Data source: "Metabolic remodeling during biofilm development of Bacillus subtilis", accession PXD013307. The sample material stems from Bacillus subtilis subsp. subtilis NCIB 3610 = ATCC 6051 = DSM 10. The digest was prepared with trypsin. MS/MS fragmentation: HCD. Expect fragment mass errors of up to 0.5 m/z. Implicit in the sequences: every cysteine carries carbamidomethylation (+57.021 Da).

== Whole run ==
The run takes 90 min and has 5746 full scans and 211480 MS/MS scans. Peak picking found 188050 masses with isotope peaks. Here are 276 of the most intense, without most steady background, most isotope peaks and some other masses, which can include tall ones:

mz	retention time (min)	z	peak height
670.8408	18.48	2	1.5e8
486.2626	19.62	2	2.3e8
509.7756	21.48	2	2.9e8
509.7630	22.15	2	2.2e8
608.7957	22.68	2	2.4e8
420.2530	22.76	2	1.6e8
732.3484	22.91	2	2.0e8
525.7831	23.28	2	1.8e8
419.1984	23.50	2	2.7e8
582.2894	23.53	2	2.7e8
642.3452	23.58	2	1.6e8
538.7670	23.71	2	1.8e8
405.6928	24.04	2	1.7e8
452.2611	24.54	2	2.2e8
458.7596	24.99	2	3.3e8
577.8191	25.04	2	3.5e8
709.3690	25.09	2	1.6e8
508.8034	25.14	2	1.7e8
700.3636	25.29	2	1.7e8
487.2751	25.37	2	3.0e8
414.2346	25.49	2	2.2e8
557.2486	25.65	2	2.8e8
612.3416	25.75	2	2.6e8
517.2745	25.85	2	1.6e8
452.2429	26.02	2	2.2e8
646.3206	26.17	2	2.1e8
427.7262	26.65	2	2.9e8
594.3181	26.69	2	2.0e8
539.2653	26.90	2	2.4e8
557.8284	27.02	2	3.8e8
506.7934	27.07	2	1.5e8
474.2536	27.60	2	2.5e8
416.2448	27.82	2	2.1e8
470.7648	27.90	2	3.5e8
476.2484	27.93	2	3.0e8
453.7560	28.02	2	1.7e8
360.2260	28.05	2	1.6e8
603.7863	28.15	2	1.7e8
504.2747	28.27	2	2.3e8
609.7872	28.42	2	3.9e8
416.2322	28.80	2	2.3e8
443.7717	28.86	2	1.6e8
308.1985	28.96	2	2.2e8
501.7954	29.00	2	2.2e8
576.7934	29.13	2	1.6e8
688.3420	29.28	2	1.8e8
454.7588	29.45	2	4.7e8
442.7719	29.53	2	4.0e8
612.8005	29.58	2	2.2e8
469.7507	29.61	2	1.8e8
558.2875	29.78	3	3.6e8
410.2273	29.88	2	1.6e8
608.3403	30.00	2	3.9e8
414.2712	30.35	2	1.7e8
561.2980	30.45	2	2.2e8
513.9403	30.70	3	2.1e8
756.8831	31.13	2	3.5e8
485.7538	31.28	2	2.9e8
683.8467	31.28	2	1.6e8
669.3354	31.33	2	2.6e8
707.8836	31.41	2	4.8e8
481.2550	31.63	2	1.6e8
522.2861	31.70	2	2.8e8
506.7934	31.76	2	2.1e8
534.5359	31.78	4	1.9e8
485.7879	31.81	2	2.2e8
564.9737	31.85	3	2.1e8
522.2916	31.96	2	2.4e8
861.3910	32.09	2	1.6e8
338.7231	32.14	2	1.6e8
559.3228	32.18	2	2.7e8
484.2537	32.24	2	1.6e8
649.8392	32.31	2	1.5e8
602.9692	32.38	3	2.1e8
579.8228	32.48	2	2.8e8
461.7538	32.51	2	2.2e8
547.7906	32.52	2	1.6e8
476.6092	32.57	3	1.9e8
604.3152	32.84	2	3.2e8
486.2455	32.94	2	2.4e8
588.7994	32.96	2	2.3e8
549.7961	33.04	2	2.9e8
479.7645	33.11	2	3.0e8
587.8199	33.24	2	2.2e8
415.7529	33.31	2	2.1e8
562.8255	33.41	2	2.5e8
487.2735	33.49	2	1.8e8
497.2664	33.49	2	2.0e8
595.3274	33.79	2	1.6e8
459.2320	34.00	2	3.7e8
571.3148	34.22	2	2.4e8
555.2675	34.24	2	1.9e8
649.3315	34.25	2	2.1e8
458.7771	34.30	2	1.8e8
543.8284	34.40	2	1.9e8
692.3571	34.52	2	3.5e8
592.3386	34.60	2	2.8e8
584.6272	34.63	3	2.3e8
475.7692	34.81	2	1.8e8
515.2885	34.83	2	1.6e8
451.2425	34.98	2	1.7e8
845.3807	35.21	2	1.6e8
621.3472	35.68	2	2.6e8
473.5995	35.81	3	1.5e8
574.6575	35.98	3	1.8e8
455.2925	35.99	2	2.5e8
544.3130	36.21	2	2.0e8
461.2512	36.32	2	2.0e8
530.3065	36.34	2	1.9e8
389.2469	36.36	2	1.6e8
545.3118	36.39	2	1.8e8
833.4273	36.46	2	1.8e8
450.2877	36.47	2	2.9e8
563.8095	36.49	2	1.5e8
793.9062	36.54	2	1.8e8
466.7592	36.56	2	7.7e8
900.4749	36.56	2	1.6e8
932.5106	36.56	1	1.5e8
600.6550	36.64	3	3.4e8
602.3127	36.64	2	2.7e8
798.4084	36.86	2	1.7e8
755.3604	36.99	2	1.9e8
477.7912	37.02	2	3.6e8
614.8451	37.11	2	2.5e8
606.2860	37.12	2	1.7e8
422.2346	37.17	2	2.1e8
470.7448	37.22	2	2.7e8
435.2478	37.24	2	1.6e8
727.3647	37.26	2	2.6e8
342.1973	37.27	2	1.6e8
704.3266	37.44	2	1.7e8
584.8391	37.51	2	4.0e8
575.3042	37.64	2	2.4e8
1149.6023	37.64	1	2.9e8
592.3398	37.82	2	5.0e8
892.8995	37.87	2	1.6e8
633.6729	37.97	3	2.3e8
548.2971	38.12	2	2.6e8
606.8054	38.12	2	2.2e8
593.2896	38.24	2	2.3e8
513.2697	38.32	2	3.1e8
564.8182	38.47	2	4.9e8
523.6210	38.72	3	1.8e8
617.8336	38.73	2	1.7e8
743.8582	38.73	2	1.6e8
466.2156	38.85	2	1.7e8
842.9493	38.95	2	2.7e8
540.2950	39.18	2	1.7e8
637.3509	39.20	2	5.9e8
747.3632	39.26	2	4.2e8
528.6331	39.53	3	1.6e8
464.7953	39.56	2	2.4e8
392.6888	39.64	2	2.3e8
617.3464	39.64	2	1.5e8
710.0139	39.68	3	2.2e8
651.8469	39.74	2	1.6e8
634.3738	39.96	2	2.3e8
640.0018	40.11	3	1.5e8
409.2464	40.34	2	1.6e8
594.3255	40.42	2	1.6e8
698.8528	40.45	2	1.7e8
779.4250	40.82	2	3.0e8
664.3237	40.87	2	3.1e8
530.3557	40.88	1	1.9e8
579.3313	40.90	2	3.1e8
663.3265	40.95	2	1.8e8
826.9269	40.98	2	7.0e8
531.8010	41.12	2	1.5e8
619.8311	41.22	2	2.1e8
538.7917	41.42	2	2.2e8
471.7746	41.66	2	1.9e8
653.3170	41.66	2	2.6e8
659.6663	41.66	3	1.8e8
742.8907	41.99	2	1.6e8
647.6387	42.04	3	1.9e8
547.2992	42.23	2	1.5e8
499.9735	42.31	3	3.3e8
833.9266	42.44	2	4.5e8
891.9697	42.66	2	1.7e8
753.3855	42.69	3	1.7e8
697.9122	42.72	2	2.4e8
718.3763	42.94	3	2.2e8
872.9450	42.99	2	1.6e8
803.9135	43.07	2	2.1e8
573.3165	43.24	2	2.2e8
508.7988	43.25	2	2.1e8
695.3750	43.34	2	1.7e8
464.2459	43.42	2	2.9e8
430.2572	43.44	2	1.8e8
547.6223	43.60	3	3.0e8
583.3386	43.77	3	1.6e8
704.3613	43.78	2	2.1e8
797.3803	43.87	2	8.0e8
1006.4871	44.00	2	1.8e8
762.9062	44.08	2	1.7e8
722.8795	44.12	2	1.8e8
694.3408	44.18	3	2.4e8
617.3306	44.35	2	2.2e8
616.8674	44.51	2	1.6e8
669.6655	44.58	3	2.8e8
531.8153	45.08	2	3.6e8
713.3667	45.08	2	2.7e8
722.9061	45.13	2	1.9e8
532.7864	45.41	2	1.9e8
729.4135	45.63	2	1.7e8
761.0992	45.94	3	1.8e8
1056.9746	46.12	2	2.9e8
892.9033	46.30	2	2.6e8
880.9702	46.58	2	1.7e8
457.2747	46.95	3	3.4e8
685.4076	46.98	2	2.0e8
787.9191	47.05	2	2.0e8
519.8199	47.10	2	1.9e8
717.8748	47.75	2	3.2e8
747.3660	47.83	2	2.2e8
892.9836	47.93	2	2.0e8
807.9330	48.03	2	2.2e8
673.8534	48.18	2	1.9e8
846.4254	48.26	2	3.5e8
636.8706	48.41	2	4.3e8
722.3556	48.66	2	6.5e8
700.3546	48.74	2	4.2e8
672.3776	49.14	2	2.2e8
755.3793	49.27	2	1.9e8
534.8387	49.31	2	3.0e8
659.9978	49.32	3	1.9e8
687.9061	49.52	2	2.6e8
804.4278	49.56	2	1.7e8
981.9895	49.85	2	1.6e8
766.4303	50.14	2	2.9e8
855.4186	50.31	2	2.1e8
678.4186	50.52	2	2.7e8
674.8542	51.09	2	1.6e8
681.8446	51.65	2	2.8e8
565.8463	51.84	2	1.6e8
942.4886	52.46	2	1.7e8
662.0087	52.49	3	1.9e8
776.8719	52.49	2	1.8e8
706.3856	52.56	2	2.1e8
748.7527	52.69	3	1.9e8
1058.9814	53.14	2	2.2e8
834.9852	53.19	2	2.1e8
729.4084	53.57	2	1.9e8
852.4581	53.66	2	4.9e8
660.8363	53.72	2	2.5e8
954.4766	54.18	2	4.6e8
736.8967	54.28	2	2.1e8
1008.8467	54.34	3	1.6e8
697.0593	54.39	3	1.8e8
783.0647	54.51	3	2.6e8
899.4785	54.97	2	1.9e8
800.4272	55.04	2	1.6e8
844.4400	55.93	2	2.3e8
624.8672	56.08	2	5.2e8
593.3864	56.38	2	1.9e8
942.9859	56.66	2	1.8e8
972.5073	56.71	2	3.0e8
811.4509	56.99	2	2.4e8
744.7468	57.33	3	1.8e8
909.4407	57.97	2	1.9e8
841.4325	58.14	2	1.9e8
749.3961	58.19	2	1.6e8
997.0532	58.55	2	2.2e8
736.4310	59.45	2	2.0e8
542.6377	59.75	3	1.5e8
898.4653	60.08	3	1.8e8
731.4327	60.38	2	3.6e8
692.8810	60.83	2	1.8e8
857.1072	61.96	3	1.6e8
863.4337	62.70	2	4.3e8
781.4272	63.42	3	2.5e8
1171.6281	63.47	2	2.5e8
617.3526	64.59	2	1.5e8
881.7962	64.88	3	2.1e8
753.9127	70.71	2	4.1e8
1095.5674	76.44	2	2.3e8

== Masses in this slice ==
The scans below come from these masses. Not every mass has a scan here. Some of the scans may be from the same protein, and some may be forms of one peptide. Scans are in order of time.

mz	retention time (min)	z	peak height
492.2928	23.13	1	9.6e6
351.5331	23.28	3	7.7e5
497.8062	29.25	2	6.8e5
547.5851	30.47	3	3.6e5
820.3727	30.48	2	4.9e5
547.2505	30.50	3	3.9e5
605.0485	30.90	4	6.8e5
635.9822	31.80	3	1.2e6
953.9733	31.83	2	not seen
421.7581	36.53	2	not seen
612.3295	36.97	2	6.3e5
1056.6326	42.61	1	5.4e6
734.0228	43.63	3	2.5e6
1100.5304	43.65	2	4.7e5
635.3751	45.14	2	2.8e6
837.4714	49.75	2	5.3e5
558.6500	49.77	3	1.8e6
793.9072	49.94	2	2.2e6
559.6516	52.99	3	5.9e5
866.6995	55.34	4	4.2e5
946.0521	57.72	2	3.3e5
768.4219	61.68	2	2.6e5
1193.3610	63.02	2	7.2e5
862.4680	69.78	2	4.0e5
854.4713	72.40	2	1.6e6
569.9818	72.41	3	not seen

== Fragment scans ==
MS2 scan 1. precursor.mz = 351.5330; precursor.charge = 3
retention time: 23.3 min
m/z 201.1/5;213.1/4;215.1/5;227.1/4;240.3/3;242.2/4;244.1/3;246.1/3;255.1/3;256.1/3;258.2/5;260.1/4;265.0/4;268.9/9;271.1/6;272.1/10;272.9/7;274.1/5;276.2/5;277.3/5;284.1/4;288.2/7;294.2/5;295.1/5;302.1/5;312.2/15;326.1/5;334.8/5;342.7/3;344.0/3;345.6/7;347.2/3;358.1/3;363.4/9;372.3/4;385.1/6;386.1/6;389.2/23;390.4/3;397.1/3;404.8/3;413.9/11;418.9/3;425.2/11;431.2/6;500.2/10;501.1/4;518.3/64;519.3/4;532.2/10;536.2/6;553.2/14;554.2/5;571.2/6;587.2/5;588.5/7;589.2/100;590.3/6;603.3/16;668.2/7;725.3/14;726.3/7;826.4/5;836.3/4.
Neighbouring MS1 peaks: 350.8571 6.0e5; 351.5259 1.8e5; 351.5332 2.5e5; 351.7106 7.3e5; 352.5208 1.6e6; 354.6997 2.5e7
Peak annotations:
- 227.1: b2
- 312.2: y2
- 363.4: y6^2+
- 385.1: b4
- 413.9: y7^2+
- 425.2: y3
- 500.2: b5
- 501.1: b5 isotope
- 553.2: y4
- 554.2: y4 isotope
- 668.2: y5
- 725.3: y6
- 726.3: y6 isotope
- 826.4: y7
Suggested sequence: LLTGDQLHR, probability 0.99
From: Quercetin 2,3-dioxygenase (qdoI, P42106)

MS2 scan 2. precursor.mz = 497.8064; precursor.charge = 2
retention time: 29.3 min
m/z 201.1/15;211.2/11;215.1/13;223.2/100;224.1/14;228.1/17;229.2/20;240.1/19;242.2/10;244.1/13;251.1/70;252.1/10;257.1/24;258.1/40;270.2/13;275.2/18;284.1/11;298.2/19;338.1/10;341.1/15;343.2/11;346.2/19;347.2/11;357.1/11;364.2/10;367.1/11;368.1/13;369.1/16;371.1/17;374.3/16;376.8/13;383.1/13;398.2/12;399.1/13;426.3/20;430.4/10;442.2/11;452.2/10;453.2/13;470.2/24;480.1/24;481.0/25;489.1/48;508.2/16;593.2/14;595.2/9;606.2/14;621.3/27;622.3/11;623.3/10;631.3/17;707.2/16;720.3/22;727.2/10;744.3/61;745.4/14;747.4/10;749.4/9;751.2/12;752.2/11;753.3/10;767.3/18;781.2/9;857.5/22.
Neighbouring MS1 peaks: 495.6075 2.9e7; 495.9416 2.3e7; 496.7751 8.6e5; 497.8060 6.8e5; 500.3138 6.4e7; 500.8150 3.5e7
Peak annotations:
- 223.2: a2
- 251.1: b2
- 257.1: y2-H2O
- 258.1: y2-NH3
- 275.2: y2
- 346.2: b3-H2O
- 364.2: b3
- 374.3: y3
- 489.1: prec-H2O^2+
- 508.2: b5
- 621.3: b6
- 622.3: b6 isotope
- 631.3: y6
- 720.3: b7
- 744.3: y7
- 745.4: y7 isotope
- 857.5: y8
Suggested sequence: HILSGLVQK, probability 0.99
From: Tyrosine recombinase XerC (xerC, P39776)

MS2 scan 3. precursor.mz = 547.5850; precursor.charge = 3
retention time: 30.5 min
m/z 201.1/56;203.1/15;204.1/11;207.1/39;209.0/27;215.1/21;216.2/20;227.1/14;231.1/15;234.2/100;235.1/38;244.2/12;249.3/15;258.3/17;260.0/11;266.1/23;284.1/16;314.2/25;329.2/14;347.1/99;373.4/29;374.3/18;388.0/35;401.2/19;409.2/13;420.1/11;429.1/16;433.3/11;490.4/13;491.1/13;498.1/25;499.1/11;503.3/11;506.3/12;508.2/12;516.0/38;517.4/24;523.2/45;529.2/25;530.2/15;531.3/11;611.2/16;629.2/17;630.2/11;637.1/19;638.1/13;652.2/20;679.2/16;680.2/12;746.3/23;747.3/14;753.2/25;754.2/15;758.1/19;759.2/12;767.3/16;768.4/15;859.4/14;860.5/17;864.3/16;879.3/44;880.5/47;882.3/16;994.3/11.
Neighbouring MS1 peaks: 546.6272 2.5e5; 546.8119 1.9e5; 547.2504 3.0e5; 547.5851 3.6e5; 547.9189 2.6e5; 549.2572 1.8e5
Peak annotations:
- 209.0: b2
- 215.1: b4^2+
- 266.1: b3
- 409.2: y3
- 429.1: b4
- 498.1: b5-H2O
- 499.1: b5-H2O isotope
- 506.3: y8^2+
- 516.0: b5
- 523.2: y4
- 611.2: b6-H2O
- 629.2: b6
- 652.2: y5
- 753.2: y6
- 754.2: y6 isotope
- 758.1: b7
- 759.2: b7 isotope
- 882.3: y7
Suggested sequence: HAGYSIEETENSFR selected as M+1, probability 0.99
From: Catechol-2,3-dioxygenase (catE, P54721)

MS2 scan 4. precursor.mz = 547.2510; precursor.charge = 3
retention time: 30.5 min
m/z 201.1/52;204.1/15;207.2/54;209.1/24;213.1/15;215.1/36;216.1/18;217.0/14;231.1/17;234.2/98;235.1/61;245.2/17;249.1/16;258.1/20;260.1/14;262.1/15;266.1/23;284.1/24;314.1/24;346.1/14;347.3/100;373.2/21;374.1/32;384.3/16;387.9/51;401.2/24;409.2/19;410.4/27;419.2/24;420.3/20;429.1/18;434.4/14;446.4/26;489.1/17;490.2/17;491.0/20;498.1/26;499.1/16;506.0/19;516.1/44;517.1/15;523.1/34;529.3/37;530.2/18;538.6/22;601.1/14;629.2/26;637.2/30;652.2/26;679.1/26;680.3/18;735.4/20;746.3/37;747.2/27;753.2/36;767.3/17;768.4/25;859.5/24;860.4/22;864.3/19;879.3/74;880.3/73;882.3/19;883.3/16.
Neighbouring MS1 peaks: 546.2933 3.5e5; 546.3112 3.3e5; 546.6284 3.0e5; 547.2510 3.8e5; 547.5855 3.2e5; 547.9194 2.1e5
Peak annotations:
- 209.1: b2
- 215.1: b4^2+
- 266.1: b3
- 409.2: y3
- 429.1: b4
- 498.1: b5-H2O
- 506.0: y8^2+ or y4-NH3
- 516.1: b5
- 517.1: b5 isotope
- 523.1: y4
- 629.2: b6
- 652.2: y5
- 753.2: y6
- 882.3: y7
Suggested sequence: HAGYSIEETENSFR, probability 0.99
From: Catechol-2,3-dioxygenase (catE, P54721)

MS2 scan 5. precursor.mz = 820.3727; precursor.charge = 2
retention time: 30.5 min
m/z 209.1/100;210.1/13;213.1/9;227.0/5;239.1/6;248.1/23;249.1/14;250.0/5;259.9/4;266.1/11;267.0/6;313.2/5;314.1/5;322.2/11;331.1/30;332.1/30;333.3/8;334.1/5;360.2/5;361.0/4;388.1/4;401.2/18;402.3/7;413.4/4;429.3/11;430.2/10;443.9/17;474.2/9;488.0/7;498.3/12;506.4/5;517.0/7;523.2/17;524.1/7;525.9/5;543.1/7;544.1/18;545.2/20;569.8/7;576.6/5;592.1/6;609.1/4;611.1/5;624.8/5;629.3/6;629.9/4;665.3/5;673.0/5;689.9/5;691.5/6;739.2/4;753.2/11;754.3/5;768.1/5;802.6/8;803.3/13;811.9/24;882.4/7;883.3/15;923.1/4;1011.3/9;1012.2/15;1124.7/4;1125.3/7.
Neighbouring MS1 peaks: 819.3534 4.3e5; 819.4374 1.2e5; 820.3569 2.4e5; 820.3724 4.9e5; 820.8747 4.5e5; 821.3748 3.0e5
The same neutral mass as scan 4, in a different charge state and at about the same time. Shared peaks include scan 4's b2, b3, b4, b6, y4, y6 and y7.
Peak annotations:
- 209.1: b2
- 248.1: b3-H2O
- 266.1: b3
- 322.2: y2
- 401.2: a4
- 429.3: b4
- 498.3: b5-H2O
- 523.2: y4
- 524.1: y4 isotope
- 629.3: b6
- 753.2: y6
- 754.3: y6 isotope
- 882.4: y7
- 1011.3: y8
- 1124.7: y9
Suggested sequence: HAGYSIEETENSFR, probability 0.99
From: Catechol-2,3-dioxygenase (catE, P54721)

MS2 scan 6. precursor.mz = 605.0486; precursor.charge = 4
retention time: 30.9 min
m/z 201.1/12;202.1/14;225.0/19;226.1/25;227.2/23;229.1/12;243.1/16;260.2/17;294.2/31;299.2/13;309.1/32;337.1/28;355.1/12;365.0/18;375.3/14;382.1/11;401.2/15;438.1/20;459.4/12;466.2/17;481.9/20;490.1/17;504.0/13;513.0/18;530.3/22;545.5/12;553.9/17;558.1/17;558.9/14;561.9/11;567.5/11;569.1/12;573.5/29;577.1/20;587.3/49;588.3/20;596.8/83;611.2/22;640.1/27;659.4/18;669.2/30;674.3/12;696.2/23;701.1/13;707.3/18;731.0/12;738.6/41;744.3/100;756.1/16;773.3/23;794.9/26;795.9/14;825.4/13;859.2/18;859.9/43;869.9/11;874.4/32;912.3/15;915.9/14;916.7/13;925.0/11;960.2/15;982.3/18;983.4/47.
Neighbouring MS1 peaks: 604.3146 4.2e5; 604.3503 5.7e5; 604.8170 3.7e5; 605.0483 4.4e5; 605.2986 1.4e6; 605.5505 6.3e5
Peak annotations:
- 294.2: y2
- 299.2: b3
- 365.0: y3
- 466.2: y4
- 587.3: b6
- 588.3: b6 isotope
- 674.3: y11^2+
- 696.2: y6
- 731.0: y12^2+
- 794.9: y13^2+
- 825.4: y7
- 915.9: y15^2+
Suggested sequence: GIQNSSIEQIRNDHETETAFK, probability 0.99
From: Biofilm-forming protein (BSU_18596, L8E9J0)

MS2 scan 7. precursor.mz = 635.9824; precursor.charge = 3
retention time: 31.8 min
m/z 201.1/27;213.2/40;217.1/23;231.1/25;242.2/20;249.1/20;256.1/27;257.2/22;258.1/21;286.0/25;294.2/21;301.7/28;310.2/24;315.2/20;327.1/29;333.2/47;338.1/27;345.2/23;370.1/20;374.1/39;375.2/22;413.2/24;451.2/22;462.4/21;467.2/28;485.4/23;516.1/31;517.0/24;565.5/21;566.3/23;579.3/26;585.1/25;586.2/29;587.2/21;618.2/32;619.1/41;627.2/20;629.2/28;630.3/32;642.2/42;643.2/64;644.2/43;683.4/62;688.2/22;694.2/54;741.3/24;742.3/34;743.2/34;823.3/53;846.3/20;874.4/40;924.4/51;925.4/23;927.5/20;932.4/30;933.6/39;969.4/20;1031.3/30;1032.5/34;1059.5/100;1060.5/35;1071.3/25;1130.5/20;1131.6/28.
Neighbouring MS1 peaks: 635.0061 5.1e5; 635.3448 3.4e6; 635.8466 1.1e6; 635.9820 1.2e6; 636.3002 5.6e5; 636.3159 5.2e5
Peak annotations:
- 315.2: y6^2+
- 370.1: b4-H2O
- 467.2: y9^2+
- 516.1: b5 or y10^2+
- 629.2: y6
- 741.3: y7-NH3
- 846.3: y16^2+
- 932.4: y9
- 1031.3: y10
- 1130.5: y11
Suggested sequence: NTDGQFIVVSSEGPKGDR, probability 0.90
From: Quercetin 2,3-dioxygenase (qdoI, P42106)

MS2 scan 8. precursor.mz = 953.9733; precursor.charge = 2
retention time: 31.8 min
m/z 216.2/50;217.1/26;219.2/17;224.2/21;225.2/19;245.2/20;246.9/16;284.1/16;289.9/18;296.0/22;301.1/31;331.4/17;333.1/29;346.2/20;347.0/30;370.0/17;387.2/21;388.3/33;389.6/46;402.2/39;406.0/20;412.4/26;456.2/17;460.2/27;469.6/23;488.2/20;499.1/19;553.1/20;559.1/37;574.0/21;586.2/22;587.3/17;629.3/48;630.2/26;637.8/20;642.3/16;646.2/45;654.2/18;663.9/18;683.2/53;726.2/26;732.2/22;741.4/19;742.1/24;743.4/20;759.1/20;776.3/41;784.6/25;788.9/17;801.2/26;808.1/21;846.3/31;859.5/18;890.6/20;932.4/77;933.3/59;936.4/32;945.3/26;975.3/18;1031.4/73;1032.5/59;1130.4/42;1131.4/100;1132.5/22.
Peak annotations:
- 216.2: b2
- 289.9: y2
- 347.0: y3
- 370.0: b4-H2O
- 388.3: b4
- 488.2: a5
- 499.1: b5-NH3
- 629.3: y6
- 630.2: y6 isotope
- 646.2: b6-NH3
- 741.4: y7-NH3
- 776.3: b7
- 846.3: y16^2+
- 932.4: y9
- 933.3: y9 isotope
- 1031.4: y10
- 1032.5: y10 isotope
- 1130.4: y11
Suggested sequence: NTDGQFIVVSSEGPKGDR selected as M+1, probability 0.98
From: Quercetin 2,3-dioxygenase (qdoI, P42106)

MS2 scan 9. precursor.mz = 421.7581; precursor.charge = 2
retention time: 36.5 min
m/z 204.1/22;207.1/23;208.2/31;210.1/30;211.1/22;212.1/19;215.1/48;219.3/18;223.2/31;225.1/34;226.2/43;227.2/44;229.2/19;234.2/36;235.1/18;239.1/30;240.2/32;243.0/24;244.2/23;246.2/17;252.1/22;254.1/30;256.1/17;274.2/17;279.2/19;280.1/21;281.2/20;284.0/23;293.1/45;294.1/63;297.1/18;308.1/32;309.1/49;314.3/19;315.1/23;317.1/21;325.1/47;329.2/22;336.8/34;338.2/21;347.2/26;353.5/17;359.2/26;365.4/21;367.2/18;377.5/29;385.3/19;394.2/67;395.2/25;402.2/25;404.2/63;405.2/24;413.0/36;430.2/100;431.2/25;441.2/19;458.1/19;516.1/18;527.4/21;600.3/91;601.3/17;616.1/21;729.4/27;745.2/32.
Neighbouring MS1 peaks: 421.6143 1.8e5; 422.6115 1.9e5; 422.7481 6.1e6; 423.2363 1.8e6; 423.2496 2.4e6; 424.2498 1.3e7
Peak annotations:
- 215.1: a2
- 225.1: b2-H2O
- 243.0: b2
- 246.2: y2
- 359.2: y3
- 430.2: y4
- 431.2: y4 isotope
- 600.3: y6
- 601.3: y6 isotope
Suggested sequence: ELGIALAR, probability 0.85; or something else, probability 0.15
From: Catechol-2,3-dioxygenase (catE, P54721)

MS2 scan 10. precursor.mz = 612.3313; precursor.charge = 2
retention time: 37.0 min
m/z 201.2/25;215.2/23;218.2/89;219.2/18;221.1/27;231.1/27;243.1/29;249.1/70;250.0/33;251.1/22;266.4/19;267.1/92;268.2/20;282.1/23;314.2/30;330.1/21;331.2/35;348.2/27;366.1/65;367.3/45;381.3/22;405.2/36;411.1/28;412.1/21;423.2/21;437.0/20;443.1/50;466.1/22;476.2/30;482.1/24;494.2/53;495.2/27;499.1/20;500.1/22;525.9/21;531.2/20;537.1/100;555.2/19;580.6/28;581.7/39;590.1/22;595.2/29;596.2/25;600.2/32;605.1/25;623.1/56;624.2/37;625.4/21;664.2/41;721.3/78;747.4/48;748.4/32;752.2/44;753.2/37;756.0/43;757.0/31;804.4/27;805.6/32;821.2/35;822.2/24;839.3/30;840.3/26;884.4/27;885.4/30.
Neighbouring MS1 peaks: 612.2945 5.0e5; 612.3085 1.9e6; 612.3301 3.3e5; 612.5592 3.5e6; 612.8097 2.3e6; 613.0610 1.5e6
Peak annotations: no assignments
Suggested sequence: no confident match

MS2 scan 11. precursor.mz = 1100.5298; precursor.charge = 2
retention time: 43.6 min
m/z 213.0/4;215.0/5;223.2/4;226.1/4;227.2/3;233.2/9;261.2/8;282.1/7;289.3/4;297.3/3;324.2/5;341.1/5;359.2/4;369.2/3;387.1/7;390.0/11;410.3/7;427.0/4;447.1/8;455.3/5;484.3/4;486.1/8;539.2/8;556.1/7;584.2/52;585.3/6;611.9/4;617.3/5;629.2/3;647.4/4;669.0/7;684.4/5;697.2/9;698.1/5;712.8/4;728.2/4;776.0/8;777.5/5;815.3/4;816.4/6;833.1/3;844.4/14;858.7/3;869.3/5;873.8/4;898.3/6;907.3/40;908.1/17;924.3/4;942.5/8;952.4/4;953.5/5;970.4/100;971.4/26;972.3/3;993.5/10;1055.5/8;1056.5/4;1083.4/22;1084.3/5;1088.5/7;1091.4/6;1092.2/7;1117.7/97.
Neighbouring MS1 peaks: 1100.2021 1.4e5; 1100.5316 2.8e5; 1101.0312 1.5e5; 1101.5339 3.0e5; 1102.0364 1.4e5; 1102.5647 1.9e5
Peak annotations:
- 215.0: b2
- 341.1: y3-H2O
- 369.2: b4-H2O
- 387.1: b4
- 484.3: b5
- 584.2: y5
- 585.3: y5 isotope
- 629.2: b6-H2O
- 647.4: b6
- 776.0: b7
- 815.3: b8-H2O
- 907.3: y15^2+
- 970.4: y8 or b9
- 993.5: y17^2+
- 1055.5: a10
- 1083.4: b10
- 1084.3: b10 isotope
- 1117.7: y9
Suggested sequence: TLGDPYEGHIFPCEPQALR, probability 0.99
From: Quercetin 2,3-dioxygenase (qdoI, P42106)

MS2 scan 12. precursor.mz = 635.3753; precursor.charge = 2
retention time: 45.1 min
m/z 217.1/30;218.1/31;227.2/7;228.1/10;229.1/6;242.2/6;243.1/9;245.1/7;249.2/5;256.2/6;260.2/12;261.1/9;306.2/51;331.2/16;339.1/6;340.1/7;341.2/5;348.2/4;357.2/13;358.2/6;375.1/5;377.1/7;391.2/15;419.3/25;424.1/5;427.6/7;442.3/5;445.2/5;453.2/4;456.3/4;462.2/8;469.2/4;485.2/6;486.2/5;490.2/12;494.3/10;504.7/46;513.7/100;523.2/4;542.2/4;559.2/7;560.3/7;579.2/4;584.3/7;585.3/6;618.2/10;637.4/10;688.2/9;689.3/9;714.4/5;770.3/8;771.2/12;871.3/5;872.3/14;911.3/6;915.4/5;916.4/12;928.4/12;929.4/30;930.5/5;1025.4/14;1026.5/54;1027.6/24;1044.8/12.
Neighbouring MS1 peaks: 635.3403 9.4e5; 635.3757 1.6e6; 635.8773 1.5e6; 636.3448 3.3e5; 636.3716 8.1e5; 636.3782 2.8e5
Peak annotations:
- 227.2: b2
- 242.2: y2-H2O
- 243.1: y2-NH3
- 260.2: y2
- 357.2: y3-H2O
- 375.1: y3
- 469.2: b4
- 688.2: y6
- 915.4: y8
Suggested sequence: ILQNIEALDLK, probability 0.99
From: Quercetin 2,3-dioxygenase (qdoI, P42106)

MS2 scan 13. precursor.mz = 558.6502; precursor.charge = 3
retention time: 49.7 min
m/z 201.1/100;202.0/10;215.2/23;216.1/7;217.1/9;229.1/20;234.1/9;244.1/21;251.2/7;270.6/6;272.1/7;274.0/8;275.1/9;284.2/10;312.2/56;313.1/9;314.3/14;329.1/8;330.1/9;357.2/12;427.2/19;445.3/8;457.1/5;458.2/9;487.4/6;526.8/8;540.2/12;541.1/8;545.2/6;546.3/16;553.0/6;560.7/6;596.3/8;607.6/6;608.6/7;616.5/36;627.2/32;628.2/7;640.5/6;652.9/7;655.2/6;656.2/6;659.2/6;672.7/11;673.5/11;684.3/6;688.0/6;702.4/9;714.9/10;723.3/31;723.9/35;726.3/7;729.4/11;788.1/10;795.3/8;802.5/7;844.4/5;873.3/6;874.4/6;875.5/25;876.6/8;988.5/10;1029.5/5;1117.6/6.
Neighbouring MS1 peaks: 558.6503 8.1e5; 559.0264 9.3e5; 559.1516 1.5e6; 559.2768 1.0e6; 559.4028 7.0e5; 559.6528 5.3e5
Peak annotations:
- 201.1: a2
- 229.1: b2
- 275.1: y2
- 312.2: b3-H2O
- 330.1: b3
- 427.2: y4-H2O
- 445.3: y4
- 540.2: b5-NH3
- 546.3: y5
- 616.5: y11^2+
- 659.2: y6
- 672.7: y12^2+
- 714.9: y13-NH3^2+ or y13-H2O^2+
- 723.3: y13^2+
- 875.5: y8
- 876.6: y8 isotope
- 988.5: y9
- 1117.6: y10
Suggested sequence: DITINELSEITGIKK, probability 0.99
From: SPbeta prophage-derived uncharacterized HTH-type transcriptional regulator YopS (yopS, O34766)

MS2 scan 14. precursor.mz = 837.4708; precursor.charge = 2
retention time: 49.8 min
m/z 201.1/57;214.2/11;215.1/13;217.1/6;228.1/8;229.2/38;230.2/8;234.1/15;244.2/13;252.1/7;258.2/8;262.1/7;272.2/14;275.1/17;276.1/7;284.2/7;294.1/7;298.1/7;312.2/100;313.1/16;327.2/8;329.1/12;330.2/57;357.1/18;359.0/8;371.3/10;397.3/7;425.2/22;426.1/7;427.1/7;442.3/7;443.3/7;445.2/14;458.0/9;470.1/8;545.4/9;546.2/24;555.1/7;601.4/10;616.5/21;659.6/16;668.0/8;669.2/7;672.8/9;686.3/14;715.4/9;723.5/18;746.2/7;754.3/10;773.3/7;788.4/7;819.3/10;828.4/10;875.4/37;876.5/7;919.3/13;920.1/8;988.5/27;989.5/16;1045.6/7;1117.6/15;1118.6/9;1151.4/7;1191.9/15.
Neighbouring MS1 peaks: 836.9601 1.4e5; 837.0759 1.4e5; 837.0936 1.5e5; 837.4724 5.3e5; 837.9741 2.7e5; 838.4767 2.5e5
Same neutral mass as scan 13, in a different charge state and at about the same time. The peaks in common include that scan's y4, y5, y8, y9, y10, y11^2+, y12^2+ and y13^2+.
Peak annotations:
- 201.1: a2
- 229.2: b2
- 258.2: y2-NH3
- 275.1: y2
- 312.2: b3-H2O
- 330.2: b3
- 371.3: y3-NH3
- 425.2: b4-H2O
- 443.3: b4
- 445.2: y4
- 546.2: y5
- 616.5: y11^2+
- 672.8: y12^2+
- 686.3: b6
- 723.5: y13^2+
- 788.4: y7
- 828.4: prec-H2O^2+
- 875.4: y8
- 876.5: y8 isotope
- 988.5: y9
- 989.5: y9 isotope
- 1117.6: y10
- 1118.6: y10 isotope
Suggested sequence: DITINELSEITGIKK, probability 0.99
From: SPbeta prophage-derived uncharacterized HTH-type transcriptional regulator YopS (yopS, O34766)

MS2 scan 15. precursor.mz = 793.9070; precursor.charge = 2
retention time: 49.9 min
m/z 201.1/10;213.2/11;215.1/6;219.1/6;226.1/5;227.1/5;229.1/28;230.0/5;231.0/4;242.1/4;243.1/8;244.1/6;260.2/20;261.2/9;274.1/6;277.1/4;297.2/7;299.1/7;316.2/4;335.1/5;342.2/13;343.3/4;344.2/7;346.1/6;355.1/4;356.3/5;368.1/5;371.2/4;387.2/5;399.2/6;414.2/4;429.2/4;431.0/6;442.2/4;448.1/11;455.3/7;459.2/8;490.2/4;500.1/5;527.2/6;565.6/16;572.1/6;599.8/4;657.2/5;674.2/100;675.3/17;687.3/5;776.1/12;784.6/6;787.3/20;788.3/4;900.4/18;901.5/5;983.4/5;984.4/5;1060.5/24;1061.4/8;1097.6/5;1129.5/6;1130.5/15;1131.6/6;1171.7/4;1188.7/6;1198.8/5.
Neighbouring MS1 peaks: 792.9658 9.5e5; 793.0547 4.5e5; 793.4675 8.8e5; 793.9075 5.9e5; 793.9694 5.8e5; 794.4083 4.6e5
Peak annotations:
- 201.1: a2
- 229.1: b2
- 335.1: y2
- 342.2: b3
- 371.2: a4
- 399.2: b4
- 448.1: y3
- 527.2: b5
- 657.2: y5-NH3
- 674.2: y5
- 675.3: y5 isotope
- 687.3: b6
- 787.3: y6
- 788.3: y6 isotope
- 900.4: y7
- 901.5: y7 isotope
- 1060.5: y8
- 1061.4: y8 isotope
Suggested sequence: VEIGQCLIPELCR, probability 0.99
From: SPbeta prophage-derived uncharacterized HTH-type transcriptional regulator YopS (yopS, O34766)

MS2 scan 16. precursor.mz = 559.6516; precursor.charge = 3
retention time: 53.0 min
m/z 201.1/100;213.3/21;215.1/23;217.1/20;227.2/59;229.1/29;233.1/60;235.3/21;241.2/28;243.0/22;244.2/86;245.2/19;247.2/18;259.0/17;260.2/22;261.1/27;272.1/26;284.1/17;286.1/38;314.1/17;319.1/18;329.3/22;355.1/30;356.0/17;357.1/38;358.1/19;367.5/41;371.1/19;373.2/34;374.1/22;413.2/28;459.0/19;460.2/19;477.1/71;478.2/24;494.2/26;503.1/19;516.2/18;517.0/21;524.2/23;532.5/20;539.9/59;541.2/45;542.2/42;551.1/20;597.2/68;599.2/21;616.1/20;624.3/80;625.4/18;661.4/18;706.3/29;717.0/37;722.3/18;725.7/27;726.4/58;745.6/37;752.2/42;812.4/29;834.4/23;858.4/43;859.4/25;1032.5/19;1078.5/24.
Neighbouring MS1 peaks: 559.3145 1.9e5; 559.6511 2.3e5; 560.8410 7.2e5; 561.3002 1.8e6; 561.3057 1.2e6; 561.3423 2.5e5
Peak annotations:
- 227.2: b2
- 244.2: y2
- 357.1: y3
- 413.2: b7-H2O^2+
- 494.2: y4
- 539.9: y9^2+
- 597.2: y10^2+
- 599.2: b5
- 706.3: y6
- 726.4: y12^2+
- 834.4: y7
- 1078.5: y9
Suggested sequence: LIEENPFQLVHLPK, probability 0.99
From: Tyrosine recombinase XerC (xerC, P39776)

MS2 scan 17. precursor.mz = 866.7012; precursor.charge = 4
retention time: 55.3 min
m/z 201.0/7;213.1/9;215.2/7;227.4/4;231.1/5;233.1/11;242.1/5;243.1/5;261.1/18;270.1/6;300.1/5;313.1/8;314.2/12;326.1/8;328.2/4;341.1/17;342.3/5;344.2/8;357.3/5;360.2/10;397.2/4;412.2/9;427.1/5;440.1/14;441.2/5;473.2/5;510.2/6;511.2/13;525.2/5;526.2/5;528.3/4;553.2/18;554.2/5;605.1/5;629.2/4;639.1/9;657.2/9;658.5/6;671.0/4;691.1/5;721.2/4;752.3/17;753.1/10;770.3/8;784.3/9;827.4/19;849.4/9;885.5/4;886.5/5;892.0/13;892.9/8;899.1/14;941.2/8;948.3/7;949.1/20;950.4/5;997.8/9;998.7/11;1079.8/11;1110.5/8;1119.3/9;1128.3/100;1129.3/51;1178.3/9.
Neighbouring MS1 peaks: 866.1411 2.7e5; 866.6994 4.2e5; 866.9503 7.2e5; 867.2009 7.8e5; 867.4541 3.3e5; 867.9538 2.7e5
Peak annotations:
- 213.1: y3^2+
- 314.2: b3
- 427.1: b4
- 528.3: b5
- 553.2: y4
- 554.2: y4 isotope
- 657.2: b6
- 691.1: y12^2+
- 752.3: b7-H2O
- 753.1: b7-H2O isotope
- 770.3: b7
- 827.4: y15^2+
- 849.4: b8-H2O
- 892.0: y16^2+
- 899.1: y25^3+
- 997.8: y18^2+
- 1079.8: y19^2+
- 1110.5: b11
- 1128.3: y20^2+
Suggested sequence: LAELTELPDGAVPYVLESGEGDRLLTGDQLHR, probability 0.98
From: Quercetin 2,3-dioxygenase (qdoI, P42106)

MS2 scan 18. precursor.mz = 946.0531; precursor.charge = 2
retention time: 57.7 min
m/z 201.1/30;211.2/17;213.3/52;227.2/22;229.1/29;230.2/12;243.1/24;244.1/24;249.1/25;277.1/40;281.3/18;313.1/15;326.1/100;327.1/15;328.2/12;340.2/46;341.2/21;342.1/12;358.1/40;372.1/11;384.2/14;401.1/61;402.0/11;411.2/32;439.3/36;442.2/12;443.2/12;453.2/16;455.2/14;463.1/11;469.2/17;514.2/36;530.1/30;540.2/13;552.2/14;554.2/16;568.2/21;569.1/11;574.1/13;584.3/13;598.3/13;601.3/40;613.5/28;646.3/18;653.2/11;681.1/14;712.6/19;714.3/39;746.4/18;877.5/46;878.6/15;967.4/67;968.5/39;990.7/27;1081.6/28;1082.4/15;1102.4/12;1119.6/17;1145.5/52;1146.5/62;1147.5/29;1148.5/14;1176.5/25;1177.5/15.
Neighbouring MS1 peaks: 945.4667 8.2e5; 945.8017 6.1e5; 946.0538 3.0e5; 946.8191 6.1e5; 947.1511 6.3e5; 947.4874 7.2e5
Peak annotations:
- 213.3: b2
- 326.1: b3
- 384.2: y3-NH3
- 401.1: y3
- 402.0: y3 isotope
- 439.3: b4
- 514.2: y4
- 552.2: b5
- 613.5: y5
- 712.6: y6
- 967.4: y9
- 968.5: y9 isotope
- 1081.6: y10
- 1082.4: y10 isotope
Suggested sequence: VLLILEENPSAVVLPER, probability 0.99
From: Catechol-2,3-dioxygenase (catE, P54721)

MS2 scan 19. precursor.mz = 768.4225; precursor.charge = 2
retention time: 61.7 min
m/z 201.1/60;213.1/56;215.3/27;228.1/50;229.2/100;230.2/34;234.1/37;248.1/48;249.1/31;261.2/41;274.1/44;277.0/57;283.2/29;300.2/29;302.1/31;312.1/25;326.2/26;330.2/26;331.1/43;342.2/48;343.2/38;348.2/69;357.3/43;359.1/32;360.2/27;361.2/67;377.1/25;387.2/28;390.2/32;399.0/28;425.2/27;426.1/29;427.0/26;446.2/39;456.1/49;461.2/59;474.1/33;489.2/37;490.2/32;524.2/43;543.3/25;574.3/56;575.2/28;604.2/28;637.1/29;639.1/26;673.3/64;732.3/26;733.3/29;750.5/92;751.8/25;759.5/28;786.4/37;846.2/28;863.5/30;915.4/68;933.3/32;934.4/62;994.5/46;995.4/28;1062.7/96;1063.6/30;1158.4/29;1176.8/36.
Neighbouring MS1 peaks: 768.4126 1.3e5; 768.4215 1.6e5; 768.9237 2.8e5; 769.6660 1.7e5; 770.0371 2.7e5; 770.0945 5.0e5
Peak annotations:
- 228.1: b3-H2O
- 261.2: y3
- 330.2: y4-H2O
- 348.2: y4
- 361.2: b4
- 456.1: b5-H2O
- 461.2: y5
- 474.1: b5
- 574.3: y6
- 575.2: y6 isotope
- 637.1: y12-H2O^2+
- 673.3: y7
- 732.3: b7-H2O
- 750.5: b7
- 759.5: prec-H2O^2+
- 786.4: y8
- 863.5: b8
- 915.4: y9
- 1062.7: y10
- 1063.6: y10 isotope
Suggested sequence: STGDLFEIVLLSGGK, probability 0.99
From: Quercetin 2,3-dioxygenase (qdoI, P42106)

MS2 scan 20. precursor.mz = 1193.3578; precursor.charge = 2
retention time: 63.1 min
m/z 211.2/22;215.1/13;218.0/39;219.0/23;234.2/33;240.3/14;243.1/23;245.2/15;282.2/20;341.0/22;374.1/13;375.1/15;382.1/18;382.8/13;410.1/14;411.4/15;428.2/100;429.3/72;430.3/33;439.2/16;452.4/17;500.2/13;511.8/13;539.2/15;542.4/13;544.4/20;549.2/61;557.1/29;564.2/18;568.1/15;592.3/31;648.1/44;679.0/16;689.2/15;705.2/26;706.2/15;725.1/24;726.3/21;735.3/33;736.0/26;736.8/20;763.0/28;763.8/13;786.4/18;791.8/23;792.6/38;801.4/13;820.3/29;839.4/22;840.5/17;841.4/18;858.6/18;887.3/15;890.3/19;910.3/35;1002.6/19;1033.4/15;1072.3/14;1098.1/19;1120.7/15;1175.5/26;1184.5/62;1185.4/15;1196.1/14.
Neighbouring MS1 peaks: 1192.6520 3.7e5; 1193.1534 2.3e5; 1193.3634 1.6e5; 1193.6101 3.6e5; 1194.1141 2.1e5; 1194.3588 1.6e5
Peak annotations: no assignments
Suggested sequence: not identified

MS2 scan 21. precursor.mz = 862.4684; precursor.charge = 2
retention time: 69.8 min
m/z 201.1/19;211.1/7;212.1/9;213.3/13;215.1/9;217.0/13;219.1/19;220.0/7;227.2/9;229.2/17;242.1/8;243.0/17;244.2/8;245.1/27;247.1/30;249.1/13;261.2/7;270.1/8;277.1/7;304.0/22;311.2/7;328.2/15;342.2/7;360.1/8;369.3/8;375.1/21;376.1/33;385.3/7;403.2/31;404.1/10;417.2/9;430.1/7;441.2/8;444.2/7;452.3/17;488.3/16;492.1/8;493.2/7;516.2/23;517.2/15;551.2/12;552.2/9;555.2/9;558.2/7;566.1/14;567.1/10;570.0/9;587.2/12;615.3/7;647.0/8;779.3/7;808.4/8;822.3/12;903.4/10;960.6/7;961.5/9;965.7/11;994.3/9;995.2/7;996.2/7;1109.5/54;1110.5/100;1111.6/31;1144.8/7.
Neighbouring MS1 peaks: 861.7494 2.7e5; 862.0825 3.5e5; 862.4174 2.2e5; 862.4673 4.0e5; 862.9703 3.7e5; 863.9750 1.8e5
Peak annotations:
- 219.1: a2
- 247.1: b2
- 304.0: b3
- 375.1: a4
- 403.2: b4
- 404.1: b4 isotope
- 516.2: b5
- 555.2: y9^2+
- 566.1: y4
- 587.2: a6
- 615.3: b6
- 1109.5: y9
Suggested sequence: M[Oxidation]VGVLVPGLFEPFFR, probability 0.90
From: Quercetin 2,3-dioxygenase (qdoI, P42106)

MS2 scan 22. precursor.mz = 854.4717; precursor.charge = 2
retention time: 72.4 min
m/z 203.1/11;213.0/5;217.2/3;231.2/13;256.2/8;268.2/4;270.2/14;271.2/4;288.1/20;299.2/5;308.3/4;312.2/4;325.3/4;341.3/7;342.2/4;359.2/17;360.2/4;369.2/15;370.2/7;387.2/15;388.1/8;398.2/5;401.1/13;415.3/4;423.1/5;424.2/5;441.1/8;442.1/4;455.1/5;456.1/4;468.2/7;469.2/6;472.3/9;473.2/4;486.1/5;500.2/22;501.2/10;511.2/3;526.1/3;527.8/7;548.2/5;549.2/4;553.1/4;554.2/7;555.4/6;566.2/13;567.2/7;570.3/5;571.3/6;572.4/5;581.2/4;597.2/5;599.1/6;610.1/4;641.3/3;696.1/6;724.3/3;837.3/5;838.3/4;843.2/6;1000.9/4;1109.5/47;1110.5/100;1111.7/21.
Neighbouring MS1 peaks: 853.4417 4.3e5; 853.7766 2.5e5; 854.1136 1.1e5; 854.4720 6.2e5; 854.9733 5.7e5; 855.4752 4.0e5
Relative to scan 21, this peptide measures about 15.99 Da lighter. The peaks in common include that scan's y4 and y9. Shifted by that mass: scan 21's b2 to 231.2, b3 to 288.1, b4 to 387.2, b5 to 500.2.
Peak annotations:
- 203.1: a2
- 213.0: b2-H2O
- 231.2: b2
- 270.2: b3-H2O
- 288.1: b3
- 359.2: a4
- 369.2: b4-H2O
- 387.2: b4
- 472.3: a5
- 500.2: b5
- 501.2: b5 isotope
- 548.2: y4-H2O
- 566.2: y4
- 571.3: a6
- 581.2: b6-H2O
- 1109.5: y9
Suggested sequence: MVGVLVPGLFEPFFR, probability 0.99
From: Quercetin 2,3-dioxygenase (qdoI, P42106)

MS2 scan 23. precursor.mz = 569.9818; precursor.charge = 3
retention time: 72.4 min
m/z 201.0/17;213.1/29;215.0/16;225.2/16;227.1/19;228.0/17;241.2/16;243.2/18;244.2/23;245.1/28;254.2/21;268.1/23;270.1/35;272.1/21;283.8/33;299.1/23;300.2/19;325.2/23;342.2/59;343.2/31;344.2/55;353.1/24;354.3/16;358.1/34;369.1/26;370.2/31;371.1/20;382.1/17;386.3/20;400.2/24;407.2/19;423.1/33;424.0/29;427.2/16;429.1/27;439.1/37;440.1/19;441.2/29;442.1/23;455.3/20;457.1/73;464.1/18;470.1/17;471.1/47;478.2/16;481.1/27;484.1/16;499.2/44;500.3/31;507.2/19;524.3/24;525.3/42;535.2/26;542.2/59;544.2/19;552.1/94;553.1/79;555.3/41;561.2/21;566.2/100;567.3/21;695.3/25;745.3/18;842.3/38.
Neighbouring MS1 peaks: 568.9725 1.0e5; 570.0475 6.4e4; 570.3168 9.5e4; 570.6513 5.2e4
Peak annotations:
- 213.1: b2-H2O
- 283.8: y4^2+
- 369.1: b4-H2O
- 478.2: y7^2+
- 507.2: b10^2+ or y8^2+
- 555.3: y9^2+
- 566.2: y4
- 567.3: y4 isotope
- 695.3: y5
- 842.3: y6
Suggested sequence: MVGVLVPGLFEPFFR, probability 0.99
From: Quercetin 2,3-dioxygenase (qdoI, P42106)

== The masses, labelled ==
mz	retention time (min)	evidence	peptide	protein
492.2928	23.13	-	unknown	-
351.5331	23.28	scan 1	LLTGDQLHR	qdoI
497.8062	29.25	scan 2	HILSGLVQK	xerC
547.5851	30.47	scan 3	HAGYSIEETENSFR selected as M+1	catE
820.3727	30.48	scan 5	HAGYSIEETENSFR	catE
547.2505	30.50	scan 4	HAGYSIEETENSFR	catE
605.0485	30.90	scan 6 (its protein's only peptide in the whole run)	GIQNSSIEQIRNDHETETAFK	Biofilm-forming protein (L8E9J0) (rests on one peptide)
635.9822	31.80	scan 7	NTDGQFIVVSSEGPKGDR	qdoI
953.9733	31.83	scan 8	NTDGQFIVVSSEGPKGDR selected as M+1	qdoI
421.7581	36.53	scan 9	ELGIALAR	catE
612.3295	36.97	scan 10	unknown	-
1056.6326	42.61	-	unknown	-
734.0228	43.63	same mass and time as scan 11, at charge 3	TLGDPYEGHIFPCEPQALR	qdoI
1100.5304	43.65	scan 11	TLGDPYEGHIFPCEPQALR	qdoI
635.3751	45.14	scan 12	ILQNIEALDLK	qdoI
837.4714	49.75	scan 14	DITINELSEITGIKK	yopS
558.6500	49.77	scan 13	DITINELSEITGIKK	yopS
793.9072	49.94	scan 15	VEIGQCLIPELCR	yopS
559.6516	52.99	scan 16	LIEENPFQLVHLPK	xerC
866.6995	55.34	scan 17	LAELTELPDGAVPYVLESGEGDRLLTGDQLHR	qdoI
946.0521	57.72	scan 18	VLLILEENPSAVVLPER	catE
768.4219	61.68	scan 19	STGDLFEIVLLSGGK	qdoI
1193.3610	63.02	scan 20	unknown	-
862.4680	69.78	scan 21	M[Oxidation]VGVLVPGLFEPFFR	qdoI
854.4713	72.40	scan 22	MVGVLVPGLFEPFFR	qdoI
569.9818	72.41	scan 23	MVGVLVPGLFEPFFR	qdoI

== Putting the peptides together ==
- Scans 1, 7, 8, 11, 12, 17, 19, 21, 22 and 23: 7 peptides of Quercetin 2,3-dioxygenase (qdoI, P42106). These scans cover residues 41-55, 175-206, 213-230, 286-319 and 323-333 of its 337 residues.
- Scans 2 and 16: 2 peptides of Tyrosine recombinase XerC (xerC, P39776). These scans cover residues 92-105 and 228-236 of its 304 residues.
- Scans 3, 4, 5, 9 and 18: 3 peptides of Catechol-2,3-dioxygenase (catE, P54721). These scans cover residues 52-68, 85-92 and 258-271 of its 285 residues.
- Scans 13, 14 and 15: 2 peptides of SPbeta prophage-derived uncharacterized HTH-type transcriptional regulator YopS (yopS, O34766). These scans cover residues 4-16 and 19-33 of its 74 residues.